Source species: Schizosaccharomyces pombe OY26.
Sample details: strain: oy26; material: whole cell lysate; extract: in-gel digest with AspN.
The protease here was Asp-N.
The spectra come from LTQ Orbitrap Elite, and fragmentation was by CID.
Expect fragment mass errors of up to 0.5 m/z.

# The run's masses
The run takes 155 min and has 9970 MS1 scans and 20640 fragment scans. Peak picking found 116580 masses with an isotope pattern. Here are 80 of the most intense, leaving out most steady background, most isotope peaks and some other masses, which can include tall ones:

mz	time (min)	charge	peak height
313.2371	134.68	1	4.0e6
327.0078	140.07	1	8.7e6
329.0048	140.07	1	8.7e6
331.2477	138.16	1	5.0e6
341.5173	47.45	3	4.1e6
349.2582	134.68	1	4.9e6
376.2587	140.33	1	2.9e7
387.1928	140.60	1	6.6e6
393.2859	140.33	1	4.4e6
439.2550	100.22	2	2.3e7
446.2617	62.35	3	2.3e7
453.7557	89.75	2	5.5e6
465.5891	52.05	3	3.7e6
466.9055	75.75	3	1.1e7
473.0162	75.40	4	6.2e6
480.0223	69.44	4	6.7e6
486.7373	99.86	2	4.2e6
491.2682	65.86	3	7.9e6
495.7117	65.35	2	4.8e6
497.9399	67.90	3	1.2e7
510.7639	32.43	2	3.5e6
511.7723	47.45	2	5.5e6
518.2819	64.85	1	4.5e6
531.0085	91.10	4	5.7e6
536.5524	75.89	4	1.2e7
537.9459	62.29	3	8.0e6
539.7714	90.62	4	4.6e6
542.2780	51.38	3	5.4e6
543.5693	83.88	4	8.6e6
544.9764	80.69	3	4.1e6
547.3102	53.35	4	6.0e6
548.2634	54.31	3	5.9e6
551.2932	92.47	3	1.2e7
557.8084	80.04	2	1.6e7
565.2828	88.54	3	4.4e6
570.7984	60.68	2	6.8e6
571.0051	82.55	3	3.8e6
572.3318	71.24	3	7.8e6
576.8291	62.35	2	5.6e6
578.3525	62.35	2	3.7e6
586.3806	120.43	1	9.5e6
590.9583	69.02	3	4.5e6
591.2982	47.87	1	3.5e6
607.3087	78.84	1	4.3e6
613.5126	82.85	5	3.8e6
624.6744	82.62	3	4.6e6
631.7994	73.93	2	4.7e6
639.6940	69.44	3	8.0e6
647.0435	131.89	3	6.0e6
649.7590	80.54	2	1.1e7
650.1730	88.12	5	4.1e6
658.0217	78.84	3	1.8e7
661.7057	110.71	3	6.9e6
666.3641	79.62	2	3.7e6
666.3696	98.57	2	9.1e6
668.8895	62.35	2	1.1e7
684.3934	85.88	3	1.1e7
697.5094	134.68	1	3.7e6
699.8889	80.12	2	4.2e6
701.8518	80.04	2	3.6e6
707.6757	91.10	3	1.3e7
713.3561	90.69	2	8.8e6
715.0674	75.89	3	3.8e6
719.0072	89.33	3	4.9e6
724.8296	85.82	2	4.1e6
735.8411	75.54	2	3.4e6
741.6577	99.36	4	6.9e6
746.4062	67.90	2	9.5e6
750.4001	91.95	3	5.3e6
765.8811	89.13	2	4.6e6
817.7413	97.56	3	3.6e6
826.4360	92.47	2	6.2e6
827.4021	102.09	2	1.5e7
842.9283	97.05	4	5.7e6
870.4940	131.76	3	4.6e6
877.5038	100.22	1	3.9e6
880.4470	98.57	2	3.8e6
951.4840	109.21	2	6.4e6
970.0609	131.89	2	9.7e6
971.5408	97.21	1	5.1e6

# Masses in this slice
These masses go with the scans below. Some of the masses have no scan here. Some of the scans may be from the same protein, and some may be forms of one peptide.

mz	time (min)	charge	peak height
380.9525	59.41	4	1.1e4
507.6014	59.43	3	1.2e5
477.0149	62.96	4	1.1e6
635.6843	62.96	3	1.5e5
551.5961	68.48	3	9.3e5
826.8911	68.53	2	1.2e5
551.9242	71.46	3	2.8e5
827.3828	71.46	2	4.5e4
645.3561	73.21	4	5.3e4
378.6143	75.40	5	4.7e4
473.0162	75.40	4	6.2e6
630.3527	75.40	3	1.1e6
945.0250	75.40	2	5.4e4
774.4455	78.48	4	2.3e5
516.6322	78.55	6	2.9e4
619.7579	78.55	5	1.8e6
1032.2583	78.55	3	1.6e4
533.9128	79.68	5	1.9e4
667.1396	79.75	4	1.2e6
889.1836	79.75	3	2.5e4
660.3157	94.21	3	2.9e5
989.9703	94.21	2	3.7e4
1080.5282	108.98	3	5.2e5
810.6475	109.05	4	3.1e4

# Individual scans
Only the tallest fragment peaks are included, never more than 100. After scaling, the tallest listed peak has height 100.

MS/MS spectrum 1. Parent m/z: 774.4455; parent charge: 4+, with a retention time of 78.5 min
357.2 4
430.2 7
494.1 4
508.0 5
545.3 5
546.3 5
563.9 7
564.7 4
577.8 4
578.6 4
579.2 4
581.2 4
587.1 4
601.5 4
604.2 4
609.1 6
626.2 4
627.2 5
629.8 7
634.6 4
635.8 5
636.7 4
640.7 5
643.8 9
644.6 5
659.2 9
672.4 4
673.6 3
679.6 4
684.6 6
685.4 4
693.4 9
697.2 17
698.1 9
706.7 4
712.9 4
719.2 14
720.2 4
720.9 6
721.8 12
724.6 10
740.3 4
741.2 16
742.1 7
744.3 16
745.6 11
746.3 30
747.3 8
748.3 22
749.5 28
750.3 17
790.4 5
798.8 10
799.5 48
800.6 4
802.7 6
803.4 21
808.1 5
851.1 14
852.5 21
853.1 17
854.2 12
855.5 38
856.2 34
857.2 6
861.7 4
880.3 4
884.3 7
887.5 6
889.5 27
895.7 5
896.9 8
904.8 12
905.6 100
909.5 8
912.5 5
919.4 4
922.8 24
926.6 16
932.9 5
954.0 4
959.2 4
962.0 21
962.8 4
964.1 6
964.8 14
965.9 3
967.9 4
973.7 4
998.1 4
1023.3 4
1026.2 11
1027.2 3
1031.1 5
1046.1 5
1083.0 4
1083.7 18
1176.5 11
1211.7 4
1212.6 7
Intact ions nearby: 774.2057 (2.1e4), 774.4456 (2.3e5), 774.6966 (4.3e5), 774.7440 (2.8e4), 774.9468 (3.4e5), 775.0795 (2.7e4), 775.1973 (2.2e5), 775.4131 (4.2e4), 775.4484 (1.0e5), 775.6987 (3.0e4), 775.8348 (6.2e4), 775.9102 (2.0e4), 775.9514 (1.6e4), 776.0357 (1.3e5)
Sequence: DSKVDKASVNEIVLVGGSTRIPRVQKLVS, probability 99%
Source protein: Probable heat shock protein ssa2 (ssa2, O59855)
Peaks accounted for:
430.2 b4
545.3 b5
643.8 b12++
693.4 b13++
744.3 b7
749.5 y14++
803.4 a8
851.1 y24+++
855.5 y16++
889.5 y25+++
905.6 y17++
926.6 y8
962.0 y18++
1026.2 y19++
1176.5 y22++

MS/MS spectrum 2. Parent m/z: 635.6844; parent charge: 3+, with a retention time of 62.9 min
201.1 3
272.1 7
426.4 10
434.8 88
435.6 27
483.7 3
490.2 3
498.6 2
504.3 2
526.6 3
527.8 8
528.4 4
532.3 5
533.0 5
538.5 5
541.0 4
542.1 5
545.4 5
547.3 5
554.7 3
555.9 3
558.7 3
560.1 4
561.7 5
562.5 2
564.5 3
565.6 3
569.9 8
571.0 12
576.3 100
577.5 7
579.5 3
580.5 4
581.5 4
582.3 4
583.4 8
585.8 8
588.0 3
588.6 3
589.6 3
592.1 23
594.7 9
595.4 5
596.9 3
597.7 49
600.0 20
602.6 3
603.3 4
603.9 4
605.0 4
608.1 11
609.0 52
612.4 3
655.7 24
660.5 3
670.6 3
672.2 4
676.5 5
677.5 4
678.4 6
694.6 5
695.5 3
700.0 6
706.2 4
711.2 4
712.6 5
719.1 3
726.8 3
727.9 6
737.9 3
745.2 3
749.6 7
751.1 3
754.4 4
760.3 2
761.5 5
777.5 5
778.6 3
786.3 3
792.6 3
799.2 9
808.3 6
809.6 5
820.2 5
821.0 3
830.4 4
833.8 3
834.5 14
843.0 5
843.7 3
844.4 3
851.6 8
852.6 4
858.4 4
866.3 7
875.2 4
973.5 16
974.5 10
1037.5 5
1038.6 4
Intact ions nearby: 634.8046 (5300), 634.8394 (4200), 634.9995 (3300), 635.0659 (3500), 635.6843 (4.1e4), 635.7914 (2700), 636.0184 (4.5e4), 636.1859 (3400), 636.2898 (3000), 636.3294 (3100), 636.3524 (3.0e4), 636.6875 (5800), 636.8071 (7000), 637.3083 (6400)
Sequence: DLFRKTM(+15.99)EPVERVLR, probability 99%
Source protein: Probable heat shock protein ssa2 (ssa2, O59855)
Peaks accounted for:
434.8 y7++
532.3 b4
597.7 y14+++
660.5 b5
761.5 b6
851.6 y7-NH3
852.6 y7-NH3 isotope
1037.5 b8
1038.6 b8 isotope

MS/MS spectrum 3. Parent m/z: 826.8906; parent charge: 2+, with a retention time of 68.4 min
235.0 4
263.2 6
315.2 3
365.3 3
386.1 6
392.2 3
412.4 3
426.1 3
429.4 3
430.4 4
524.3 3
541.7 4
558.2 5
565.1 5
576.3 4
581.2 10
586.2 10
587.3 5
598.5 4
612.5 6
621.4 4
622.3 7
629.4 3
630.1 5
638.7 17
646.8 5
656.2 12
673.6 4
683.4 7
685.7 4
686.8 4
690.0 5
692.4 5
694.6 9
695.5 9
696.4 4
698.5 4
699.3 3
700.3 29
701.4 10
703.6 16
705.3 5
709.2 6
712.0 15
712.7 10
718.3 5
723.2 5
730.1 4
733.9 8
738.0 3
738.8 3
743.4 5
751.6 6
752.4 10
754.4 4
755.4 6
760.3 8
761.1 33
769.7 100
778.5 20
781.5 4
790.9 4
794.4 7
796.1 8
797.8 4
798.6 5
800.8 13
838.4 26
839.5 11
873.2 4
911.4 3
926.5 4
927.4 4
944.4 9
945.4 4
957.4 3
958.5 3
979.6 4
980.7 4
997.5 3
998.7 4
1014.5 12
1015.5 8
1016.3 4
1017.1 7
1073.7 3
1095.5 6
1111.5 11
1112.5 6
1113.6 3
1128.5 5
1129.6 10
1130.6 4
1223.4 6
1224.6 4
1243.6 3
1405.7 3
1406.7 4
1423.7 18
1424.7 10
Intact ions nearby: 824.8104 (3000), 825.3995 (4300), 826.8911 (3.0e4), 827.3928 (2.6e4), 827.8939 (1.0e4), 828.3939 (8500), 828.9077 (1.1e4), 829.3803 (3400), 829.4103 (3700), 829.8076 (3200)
Sequence: DFFNGKEPC(+57.02)KSINP, probability 99%
Source protein: Probable heat shock protein ssa2 (ssa2, O59855) (or a close relative)
Peaks accounted for:
235.0 a2
263.2 b2
392.2 b3-H2O
524.3 b4
581.2 b5
622.3 y11++
700.3 y6-H2O
701.4 y6-H2O isotope
718.3 y6
769.7 y13++
838.4 b7
839.5 b7 isotope
926.5 y8-H2O
927.4 y8-NH3
944.4 y8
945.4 y8 isotope
1095.5 b9
1111.5 y10-H2O
1129.6 y10
1130.6 y10 isotope
1243.6 y11
1405.7 b12-H2O
1406.7 b12-NH3
1423.7 b12
1424.7 b12 isotope

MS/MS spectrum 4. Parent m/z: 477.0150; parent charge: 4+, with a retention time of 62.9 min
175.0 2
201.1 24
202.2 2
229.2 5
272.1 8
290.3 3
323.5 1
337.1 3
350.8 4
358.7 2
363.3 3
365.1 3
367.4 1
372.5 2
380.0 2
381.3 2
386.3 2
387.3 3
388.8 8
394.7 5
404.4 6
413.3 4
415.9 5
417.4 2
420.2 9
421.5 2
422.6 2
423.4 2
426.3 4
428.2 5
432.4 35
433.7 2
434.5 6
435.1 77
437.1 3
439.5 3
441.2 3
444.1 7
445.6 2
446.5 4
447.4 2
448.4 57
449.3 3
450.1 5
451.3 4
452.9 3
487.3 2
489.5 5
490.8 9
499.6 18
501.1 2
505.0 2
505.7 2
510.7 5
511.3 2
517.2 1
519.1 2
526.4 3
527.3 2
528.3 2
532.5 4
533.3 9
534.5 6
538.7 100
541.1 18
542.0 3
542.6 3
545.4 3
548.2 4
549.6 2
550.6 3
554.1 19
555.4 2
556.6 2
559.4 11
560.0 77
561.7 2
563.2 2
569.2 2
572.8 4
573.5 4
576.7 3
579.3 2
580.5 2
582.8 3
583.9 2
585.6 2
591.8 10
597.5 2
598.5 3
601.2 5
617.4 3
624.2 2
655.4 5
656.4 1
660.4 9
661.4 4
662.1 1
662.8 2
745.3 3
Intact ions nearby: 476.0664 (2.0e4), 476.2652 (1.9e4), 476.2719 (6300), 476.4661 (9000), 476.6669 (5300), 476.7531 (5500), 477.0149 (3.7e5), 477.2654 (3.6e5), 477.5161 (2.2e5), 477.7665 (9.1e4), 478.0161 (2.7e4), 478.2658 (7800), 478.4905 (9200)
Sequence: DLFRKTM(+15.99)EPVERVLR, probability 99%
Source protein: Probable heat shock protein ssa2 (ssa2, O59855)
Peaks accounted for:
175.0 y1
201.1 a2
229.2 b2
387.3 y3
435.1 y7++
499.6 y8++
560.0 y13+++
660.4 b5
661.4 b5 isotope

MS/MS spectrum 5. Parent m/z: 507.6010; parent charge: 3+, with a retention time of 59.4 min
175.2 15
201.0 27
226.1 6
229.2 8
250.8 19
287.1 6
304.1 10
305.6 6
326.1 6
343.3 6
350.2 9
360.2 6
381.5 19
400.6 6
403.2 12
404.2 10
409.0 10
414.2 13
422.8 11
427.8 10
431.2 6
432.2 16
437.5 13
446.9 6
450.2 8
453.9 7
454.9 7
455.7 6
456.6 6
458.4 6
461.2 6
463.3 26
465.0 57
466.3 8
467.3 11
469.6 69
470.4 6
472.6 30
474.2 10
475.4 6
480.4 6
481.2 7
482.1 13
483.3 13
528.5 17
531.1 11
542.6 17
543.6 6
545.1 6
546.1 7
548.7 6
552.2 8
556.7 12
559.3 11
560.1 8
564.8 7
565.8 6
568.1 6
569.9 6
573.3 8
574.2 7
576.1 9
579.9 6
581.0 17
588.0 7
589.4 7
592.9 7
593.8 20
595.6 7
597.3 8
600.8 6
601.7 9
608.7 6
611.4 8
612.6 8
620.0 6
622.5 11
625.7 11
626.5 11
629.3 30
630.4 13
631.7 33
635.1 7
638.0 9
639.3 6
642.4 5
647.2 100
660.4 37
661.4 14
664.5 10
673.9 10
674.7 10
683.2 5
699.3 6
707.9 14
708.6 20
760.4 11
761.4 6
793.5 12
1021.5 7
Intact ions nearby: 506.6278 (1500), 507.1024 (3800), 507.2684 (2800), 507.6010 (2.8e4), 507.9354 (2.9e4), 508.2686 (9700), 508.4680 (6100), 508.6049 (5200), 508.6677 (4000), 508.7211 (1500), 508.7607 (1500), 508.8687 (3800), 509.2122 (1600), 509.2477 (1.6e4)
Compared with scan 4, the neutral mass is about 384.25 Da lighter. The peaks in common include scan 4's b2, b5 and y1.
Sequence: DLFRKTMEPVER, probability 99%
Source protein: Probable heat shock protein ssa2 (ssa2, O59855)
Peaks accounted for:
175.2 y1
201.0 a2
229.2 b2
250.8 y4++
304.1 y2
381.5 b6++
403.2 y3
446.9 b7++
469.6 y11+++
483.3 y4-NH3
573.3 y9++
611.4 y5-H2O
629.3 y5
630.4 y5 isotope
642.4 b5-H2O
647.2 y10++
660.4 b5
661.4 b5 isotope
673.9 b11++
760.4 y6
1021.5 b8

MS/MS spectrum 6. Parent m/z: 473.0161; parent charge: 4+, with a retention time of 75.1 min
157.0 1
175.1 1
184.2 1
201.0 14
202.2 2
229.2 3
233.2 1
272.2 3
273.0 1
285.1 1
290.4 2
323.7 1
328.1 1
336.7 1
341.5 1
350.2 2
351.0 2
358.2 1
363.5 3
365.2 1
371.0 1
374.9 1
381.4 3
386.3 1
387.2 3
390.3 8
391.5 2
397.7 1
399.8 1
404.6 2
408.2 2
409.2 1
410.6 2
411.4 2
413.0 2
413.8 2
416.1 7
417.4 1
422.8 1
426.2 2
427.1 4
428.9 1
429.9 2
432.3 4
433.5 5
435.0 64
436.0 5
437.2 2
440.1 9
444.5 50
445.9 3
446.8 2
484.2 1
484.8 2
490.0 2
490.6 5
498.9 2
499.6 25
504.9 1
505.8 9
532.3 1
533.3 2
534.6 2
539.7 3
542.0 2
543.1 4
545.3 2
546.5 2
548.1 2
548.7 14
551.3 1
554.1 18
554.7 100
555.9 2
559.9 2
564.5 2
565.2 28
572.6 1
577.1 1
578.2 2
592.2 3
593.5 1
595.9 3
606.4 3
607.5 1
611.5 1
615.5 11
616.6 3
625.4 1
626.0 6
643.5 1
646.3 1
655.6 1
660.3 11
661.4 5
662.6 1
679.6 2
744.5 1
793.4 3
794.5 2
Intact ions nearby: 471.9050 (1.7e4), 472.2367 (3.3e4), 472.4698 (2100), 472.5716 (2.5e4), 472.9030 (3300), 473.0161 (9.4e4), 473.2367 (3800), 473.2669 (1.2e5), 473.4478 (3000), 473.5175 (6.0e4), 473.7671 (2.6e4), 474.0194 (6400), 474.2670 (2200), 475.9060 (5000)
Compared with scan 4, the neutral mass is about 16.00 Da lighter. Shared peaks include that scan's b2, b5, y3 and y7++. Moved by the same mass, divided by the ion's charge: scan 4's y13+++ to 554.7.
Sequence: DLFRKTMEPVERVLR, probability 99%
Source protein: Probable heat shock protein ssa2 (ssa2, O59855)
Peaks accounted for:
201.0 a2
229.2 b2
387.2 y3
435.0 y7++
499.6 y8++ or y12-H2O+++
554.7 y13+++
565.2 y9++
615.5 y10++
660.3 b5
661.4 b5 isotope

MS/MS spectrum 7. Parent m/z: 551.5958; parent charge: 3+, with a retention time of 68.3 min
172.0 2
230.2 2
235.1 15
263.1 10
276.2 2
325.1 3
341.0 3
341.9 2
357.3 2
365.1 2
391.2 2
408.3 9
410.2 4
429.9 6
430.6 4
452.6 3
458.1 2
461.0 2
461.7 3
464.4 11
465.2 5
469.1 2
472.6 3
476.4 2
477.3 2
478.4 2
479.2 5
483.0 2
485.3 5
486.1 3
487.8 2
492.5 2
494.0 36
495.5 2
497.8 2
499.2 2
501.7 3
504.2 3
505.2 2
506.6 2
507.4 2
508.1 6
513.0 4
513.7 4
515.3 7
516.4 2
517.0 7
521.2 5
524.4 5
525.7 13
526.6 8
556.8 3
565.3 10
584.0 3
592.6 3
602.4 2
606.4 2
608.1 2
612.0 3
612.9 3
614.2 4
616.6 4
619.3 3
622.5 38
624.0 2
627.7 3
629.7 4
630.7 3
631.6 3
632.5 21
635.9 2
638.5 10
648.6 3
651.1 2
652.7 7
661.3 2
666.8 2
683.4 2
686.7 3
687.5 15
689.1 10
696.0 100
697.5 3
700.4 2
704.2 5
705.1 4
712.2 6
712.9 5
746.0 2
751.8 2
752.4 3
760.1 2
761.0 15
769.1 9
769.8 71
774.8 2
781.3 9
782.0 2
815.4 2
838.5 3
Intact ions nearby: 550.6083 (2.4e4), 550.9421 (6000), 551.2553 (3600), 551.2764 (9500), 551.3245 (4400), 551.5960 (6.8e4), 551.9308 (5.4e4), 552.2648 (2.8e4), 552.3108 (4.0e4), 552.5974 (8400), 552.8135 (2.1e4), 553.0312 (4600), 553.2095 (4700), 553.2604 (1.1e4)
Same neutral mass as scan 3, in a different charge state and at about the same time. The peaks in common include that scan's b2, b4, b7 and y11++.
Sequence: DFFNGKEPC(+57.02)KSINP, probability 99%
Source protein: Probable heat shock protein ssa2 (ssa2, O59855) (or a close relative)
Peaks accounted for:
235.1 a2
263.1 b2
408.3 y7++
410.2 b3
464.4 y12+++ or y8-NH3++
524.4 b4
565.3 y10++
622.5 y11++
696.0 y12++
769.1 y13++ or b13++
838.5 b7

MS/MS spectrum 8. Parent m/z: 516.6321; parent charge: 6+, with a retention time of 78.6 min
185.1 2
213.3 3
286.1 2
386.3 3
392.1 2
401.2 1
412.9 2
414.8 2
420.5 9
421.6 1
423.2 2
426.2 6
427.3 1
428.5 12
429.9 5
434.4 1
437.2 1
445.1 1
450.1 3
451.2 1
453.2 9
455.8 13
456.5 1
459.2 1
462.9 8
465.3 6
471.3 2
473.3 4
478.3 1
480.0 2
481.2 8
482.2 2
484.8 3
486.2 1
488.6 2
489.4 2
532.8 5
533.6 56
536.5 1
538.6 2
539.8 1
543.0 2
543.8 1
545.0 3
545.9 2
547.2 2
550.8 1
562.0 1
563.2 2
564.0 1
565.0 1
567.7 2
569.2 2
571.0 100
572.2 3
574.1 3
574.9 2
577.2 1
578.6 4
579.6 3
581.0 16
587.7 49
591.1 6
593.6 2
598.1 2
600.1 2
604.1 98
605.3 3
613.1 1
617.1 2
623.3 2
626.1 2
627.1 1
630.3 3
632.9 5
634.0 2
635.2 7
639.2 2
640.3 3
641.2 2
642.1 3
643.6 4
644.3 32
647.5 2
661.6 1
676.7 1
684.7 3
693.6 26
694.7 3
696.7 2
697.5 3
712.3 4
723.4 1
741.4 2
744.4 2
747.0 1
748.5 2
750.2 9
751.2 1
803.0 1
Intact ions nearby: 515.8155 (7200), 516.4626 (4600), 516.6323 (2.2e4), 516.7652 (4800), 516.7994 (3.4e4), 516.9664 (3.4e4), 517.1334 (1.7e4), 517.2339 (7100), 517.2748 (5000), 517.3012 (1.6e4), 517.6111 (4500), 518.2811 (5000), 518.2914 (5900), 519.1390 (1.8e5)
Sequence: DSKVDKASVNEIVLVGGSTRIPRVQKLVS, probability 98%
Source protein: Probable heat shock protein ssa2 (ssa2, O59855)
Peaks accounted for:
533.6 b15+++
571.0 y16+++
587.7 b11++
604.1 y17+++
644.3 b12++
693.6 b13++

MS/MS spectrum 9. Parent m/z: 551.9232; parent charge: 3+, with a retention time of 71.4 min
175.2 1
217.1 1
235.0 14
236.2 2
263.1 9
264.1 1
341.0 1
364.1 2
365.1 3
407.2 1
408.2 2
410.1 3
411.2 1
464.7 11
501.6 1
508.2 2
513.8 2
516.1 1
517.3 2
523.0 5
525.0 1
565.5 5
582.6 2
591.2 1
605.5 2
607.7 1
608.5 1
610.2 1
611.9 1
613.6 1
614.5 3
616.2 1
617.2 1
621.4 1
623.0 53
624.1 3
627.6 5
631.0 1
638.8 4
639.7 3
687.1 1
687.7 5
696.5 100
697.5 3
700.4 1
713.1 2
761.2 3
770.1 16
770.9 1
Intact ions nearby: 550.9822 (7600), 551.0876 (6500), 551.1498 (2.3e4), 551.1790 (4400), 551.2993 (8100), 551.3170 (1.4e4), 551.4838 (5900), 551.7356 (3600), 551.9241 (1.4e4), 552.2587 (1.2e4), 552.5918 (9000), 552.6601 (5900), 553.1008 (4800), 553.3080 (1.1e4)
Compared with scan 7, this peptide measures about 0.98 Da heavier. Recurring here: scan 7's b2, b3, y10++ and y12++.
Sequence: DFFN(+0.98)GKEPC(+57.02)KSINP, probability 98%
Source protein: Probable heat shock protein ssa2 (ssa2, O59855) (or a close relative)
Peaks accounted for:
235.0 a2
263.1 b2
410.1 b3
411.2 b3 isotope
464.7 y12+++
565.5 y10++
623.0 y11++
696.5 y12++
770.1 y13++ or b13++

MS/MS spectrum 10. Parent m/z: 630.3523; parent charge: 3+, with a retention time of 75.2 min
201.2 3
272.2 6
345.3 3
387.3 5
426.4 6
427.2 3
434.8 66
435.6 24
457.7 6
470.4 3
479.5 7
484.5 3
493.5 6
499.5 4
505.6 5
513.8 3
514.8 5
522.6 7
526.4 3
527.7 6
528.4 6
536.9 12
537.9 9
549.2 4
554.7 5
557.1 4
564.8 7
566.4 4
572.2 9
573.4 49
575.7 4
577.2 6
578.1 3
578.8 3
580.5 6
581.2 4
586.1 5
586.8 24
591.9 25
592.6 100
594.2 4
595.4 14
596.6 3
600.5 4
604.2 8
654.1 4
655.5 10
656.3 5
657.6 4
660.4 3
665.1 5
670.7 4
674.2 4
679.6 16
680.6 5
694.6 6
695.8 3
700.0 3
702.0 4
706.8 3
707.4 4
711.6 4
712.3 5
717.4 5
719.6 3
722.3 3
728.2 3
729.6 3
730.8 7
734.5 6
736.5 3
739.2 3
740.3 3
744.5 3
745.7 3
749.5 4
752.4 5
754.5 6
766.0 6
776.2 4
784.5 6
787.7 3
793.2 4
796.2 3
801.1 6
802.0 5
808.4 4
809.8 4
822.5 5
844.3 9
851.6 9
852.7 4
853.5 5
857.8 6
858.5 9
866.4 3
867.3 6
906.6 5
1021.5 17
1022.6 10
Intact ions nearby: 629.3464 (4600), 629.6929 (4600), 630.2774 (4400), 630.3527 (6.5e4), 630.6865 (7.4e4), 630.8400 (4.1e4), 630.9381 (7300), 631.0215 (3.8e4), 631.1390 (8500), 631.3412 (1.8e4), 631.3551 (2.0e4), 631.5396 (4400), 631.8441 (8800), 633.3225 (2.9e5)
The same neutral mass as scan 6, in a different charge state and at about the same time. Shared peaks include scan 6's b5, y3 and y7++.
Sequence: DLFRKTMEPVERVLR, probability 99%
Source protein: Probable heat shock protein ssa2 (ssa2, O59855)
Peaks accounted for:
387.3 y3
434.8 y7++
655.5 y5-NH3
660.4 b5
679.6 y11++
851.6 y7-NH3
852.7 y7-NH3 isotope
1021.5 b8
1022.6 b8 isotope

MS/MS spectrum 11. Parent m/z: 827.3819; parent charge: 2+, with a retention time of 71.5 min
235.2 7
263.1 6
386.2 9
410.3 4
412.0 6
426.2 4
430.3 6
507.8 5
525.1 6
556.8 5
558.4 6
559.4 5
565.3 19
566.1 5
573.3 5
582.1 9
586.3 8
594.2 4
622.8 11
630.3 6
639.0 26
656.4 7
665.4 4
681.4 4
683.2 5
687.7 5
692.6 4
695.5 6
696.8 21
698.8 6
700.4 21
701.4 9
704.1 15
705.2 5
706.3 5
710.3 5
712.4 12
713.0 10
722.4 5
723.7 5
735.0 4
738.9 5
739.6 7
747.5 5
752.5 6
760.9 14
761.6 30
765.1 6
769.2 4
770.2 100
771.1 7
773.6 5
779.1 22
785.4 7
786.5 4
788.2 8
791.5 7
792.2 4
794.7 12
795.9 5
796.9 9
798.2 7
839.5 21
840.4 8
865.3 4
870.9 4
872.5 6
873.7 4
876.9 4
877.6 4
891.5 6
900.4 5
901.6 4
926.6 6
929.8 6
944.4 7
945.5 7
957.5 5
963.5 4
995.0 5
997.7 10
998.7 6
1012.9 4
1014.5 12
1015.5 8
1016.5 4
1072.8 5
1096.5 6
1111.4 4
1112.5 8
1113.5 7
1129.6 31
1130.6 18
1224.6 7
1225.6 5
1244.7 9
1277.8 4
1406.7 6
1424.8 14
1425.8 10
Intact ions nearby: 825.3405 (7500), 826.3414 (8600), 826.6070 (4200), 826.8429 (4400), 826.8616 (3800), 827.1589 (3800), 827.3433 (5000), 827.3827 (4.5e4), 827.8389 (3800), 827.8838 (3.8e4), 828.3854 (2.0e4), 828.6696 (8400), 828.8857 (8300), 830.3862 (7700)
The same neutral mass as scan 9, at another charge and at about the same time. The peaks in common include scan 9's b3, y11++ and y12++.
Sequence: DFFN(+0.98)GKEPC(+57.02)KSINP, probability 98%
Source protein: Probable heat shock protein ssa2 (ssa2, O59855) (or a close relative)
Peaks accounted for:
235.2 a2
410.3 b3
430.3 y4
558.4 y5
565.3 b5-NH3
622.8 y11++
696.8 y12++
700.4 y6-H2O
710.3 b6
713.0 b12++
760.9 y13-H2O++ or b13-H2O++
770.2 y13++ or b13++
839.5 b7
840.4 b7 isotope
926.6 y8-H2O
1096.5 b9
1129.6 y10
1130.6 y10 isotope
1224.6 b10
1225.6 b10 isotope
1244.7 y11
1406.7 b12-H2O
1424.8 b12
1425.8 b12 isotope

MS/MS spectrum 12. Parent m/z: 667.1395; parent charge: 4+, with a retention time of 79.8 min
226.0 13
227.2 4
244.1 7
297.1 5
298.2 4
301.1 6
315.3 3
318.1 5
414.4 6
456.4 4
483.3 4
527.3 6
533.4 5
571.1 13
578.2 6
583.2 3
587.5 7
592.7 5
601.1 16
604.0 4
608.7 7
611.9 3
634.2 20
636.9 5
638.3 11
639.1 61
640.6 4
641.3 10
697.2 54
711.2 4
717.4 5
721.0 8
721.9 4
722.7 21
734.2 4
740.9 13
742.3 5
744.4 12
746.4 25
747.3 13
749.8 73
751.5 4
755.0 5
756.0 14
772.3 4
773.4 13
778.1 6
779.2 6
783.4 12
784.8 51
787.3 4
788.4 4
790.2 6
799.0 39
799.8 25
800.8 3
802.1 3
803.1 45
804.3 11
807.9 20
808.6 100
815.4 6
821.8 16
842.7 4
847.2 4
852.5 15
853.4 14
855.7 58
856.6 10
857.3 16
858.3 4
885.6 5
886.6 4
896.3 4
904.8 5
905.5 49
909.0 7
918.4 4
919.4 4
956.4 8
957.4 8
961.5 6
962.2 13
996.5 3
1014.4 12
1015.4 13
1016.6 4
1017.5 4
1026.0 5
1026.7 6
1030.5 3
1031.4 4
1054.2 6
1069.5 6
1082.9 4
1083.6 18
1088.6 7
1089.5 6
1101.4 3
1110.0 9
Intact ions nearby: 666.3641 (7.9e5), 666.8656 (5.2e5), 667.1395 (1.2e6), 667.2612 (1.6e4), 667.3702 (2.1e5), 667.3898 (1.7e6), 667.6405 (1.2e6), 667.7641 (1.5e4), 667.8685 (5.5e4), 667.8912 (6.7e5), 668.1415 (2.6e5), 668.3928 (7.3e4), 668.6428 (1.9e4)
Compared with scan 1, this peptide measures about 429.22 Da lighter. The peaks in common include that scan's y14++, y16++ and y17++. Moved by the same mass: scan 1's b7 to 315.3 (b3 here).
Sequence: DKASVNEIVLVGGSTRIPRVQKLVS, probability 99%
Source protein: Probable heat shock protein ssa2 (ssa2, O59855)
Peaks accounted for:
226.0 b2-H2O
244.1 b2
315.3 b3
318.1 y3
483.3 b5-H2O
721.0 y13++
722.7 y20+++
744.4 b7
749.8 y14++
784.8 y22+++
799.0 y15++
808.6 y23+++
855.7 y16++
857.3 b8
858.3 b8 isotope
905.5 y17++
956.4 b9
1069.5 b10
1083.6 y20++

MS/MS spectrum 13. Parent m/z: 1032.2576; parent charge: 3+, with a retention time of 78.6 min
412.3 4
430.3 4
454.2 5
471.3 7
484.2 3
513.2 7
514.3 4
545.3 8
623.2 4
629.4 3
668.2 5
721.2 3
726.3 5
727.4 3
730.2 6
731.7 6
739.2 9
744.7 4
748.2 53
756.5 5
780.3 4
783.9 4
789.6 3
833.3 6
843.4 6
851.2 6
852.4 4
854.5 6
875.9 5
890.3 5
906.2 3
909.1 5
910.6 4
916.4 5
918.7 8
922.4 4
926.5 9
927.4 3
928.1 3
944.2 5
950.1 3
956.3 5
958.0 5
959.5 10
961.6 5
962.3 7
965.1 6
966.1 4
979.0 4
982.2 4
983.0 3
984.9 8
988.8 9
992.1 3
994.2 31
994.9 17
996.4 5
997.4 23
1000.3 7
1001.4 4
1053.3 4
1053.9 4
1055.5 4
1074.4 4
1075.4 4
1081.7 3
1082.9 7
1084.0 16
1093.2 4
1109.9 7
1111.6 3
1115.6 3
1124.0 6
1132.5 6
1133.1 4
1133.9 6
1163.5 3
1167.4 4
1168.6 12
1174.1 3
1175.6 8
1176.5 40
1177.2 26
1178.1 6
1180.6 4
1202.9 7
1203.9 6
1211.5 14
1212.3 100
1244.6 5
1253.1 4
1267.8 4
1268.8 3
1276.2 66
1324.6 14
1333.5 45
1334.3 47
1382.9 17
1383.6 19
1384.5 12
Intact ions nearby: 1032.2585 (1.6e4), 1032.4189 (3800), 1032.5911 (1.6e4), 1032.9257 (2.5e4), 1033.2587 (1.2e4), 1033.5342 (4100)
Sequence: DSKVDKASVNEIVLVGGSTRIPRVQKLVS, probability 90%
Source protein: Probable heat shock protein ssa2 (ssa2, O59855)
Peaks accounted for:
926.5 y8
927.4 y8 isotope
994.2 y28+++
997.4 b28+++
1176.5 y22++
1211.5 b23++ or y23++
1276.2 y24++
1333.5 y25++
1382.9 y26++
1383.6 y12
1384.5 y12 isotope

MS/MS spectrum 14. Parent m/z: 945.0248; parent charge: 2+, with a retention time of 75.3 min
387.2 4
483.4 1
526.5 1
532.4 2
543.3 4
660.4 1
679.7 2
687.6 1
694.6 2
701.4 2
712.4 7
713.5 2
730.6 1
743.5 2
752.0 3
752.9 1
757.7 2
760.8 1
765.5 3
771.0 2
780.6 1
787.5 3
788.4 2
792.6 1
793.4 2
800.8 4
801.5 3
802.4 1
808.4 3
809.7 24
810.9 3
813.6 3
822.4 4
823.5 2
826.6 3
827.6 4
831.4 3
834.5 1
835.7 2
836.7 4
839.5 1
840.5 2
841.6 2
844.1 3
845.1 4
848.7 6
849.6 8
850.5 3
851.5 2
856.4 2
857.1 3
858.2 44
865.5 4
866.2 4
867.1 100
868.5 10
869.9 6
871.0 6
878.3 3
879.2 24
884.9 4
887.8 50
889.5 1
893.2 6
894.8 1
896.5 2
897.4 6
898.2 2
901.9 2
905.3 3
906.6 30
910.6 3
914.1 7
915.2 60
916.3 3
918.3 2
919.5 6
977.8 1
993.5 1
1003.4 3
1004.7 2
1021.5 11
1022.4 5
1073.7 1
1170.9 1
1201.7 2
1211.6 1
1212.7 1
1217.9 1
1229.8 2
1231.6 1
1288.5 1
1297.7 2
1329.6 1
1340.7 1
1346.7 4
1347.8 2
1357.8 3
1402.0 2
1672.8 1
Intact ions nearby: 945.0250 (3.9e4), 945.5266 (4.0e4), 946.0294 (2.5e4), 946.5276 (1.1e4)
Relative to scan 5, the neutral mass is about 368.25 Da heavier. Shared peaks include that scan's b8. Shifted by that mass, divided by the ion's charge: that scan's b11++ to 858.2 (b14++ here), y1 to 543.3 (y4 here).
Sequence: DLFRKTMEPVERVLR, probability 99%
Source protein: Probable heat shock protein ssa2 (ssa2, O59855)
Peaks accounted for:
387.2 y3
543.3 y4
743.5 b6-H2O
858.2 b14++
868.5 y7
887.8 y14++
1003.4 b8-H2O
1021.5 b8
1022.4 b8 isotope
1346.7 b11
1347.8 b11 isotope
1357.8 y11

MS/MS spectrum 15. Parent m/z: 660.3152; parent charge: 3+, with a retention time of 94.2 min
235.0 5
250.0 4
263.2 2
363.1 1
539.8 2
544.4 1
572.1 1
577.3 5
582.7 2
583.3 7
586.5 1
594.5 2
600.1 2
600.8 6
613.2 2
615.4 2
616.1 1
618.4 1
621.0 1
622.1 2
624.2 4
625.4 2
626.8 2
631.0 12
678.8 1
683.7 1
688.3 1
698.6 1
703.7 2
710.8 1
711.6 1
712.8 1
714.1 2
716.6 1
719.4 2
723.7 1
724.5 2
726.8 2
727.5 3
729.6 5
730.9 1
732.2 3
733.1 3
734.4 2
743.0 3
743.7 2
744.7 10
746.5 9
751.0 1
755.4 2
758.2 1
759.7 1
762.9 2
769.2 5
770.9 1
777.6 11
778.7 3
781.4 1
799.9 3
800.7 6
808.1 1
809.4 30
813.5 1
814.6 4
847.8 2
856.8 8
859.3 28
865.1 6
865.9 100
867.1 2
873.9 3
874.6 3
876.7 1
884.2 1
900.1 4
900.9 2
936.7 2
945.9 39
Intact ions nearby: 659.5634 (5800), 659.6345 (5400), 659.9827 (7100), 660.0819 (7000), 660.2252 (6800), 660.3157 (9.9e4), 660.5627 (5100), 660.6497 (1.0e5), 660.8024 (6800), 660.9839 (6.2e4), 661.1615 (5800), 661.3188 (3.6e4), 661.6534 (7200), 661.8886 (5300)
Sequence: DFYTSITRARFEELC(+57.02)A, probability 99%
Source protein: Probable heat shock protein ssa2 (ssa2, O59855) (or a close relative)
Peaks accounted for:
250.0 y2
263.2 b2
626.8 y10++
631.0 b15+++
744.7 b12++
777.6 y13++
809.4 b13++
859.3 y14++
865.9 b14++
945.9 b15++

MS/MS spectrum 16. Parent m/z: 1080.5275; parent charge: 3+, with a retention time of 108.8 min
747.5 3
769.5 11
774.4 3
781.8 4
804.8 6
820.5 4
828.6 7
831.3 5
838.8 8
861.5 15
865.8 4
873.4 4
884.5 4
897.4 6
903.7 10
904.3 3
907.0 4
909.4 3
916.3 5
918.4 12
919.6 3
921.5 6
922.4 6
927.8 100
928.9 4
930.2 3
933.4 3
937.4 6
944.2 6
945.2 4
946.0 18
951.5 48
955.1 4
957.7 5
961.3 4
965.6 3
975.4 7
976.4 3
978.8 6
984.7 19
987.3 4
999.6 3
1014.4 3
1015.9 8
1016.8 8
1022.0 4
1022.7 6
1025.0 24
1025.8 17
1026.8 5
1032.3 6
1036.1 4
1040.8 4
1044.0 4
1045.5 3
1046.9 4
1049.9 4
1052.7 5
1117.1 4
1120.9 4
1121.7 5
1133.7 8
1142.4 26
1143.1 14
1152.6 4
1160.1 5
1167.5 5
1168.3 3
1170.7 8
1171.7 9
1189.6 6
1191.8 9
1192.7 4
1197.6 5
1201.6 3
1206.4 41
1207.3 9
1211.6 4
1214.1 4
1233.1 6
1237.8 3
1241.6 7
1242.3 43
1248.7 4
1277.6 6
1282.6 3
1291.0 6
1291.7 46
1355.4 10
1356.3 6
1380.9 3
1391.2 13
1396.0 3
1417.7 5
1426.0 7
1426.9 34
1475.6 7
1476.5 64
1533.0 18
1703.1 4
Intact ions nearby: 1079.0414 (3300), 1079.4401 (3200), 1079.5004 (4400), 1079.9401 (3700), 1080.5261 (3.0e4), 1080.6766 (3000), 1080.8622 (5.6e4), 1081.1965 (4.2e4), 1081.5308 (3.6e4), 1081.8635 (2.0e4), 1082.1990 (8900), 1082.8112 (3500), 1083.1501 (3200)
Sequence: DFFNGKEPC(+57.02)KSINPDEAVAYGAAVQAAVLTG, probability 90%
Source protein: Probable heat shock protein ssa2 (ssa2, O59855)
Peaks accounted for:
769.5 b13++
861.5 b24+++
918.4 b8-NH3
919.6 b8-NH3 isotope
927.8 b26+++
951.5 b27+++
1025.0 b18++
1142.4 b20++
1191.8 y13
1192.7 y13 isotope
1206.4 b22++
1355.4 b25++

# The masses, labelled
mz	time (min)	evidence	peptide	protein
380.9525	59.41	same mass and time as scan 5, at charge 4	DLFRKTMEPVER	ssa2
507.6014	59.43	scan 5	DLFRKTMEPVER	ssa2
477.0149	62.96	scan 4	DLFRKTM(+15.99)EPVERVLR	ssa2
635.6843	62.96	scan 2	DLFRKTM(+15.99)EPVERVLR	ssa2
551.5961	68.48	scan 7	DFFNGKEPC(+57.02)KSINP	ssa2 (or a close relative)
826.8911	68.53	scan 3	DFFNGKEPC(+57.02)KSINP	ssa2 (or a close relative)
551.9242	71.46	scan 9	DFFN(+0.98)GKEPC(+57.02)KSINP	ssa2 (or a close relative)
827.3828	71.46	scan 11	DFFN(+0.98)GKEPC(+57.02)KSINP	ssa2 (or a close relative)
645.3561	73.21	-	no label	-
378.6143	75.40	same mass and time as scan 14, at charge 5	DLFRKTMEPVERVLR	ssa2
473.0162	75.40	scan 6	DLFRKTMEPVERVLR	ssa2
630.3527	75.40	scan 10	DLFRKTMEPVERVLR	ssa2
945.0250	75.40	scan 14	DLFRKTMEPVERVLR	ssa2
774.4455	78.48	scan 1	DSKVDKASVNEIVLVGGSTRIPRVQKLVS	ssa2
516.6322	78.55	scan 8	DSKVDKASVNEIVLVGGSTRIPRVQKLVS	ssa2
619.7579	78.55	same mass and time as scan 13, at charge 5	DSKVDKASVNEIVLVGGSTRIPRVQKLVS	ssa2
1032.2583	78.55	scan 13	DSKVDKASVNEIVLVGGSTRIPRVQKLVS	ssa2
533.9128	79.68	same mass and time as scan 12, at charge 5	DKASVNEIVLVGGSTRIPRVQKLVS	ssa2
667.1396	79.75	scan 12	DKASVNEIVLVGGSTRIPRVQKLVS	ssa2
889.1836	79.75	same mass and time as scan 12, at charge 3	DKASVNEIVLVGGSTRIPRVQKLVS	ssa2
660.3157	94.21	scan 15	DFYTSITRARFEELC(+57.02)A	ssa2 (or a close relative)
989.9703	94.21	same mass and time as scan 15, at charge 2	DFYTSITRARFEELC(+57.02)A	ssa2 (or a close relative)
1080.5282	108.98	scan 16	DFFNGKEPC(+57.02)KSINPDEAVAYGAAVQAAVLTG	ssa2
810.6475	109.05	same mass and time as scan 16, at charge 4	DFFNGKEPC(+57.02)KSINPDEAVAYGAAVQAAVLTG	ssa2

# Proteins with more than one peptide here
- Scans 1, 2, 3, 4, 5, 6, 7, 8, 9, 10, 11, 12, 13, 14, 15 and 16: 7 peptides of Probable heat shock protein ssa2 (ssa2, O59855). These scans cover residues 290-380 of its 647 residues. 2 of the peptides could also come from a close relative.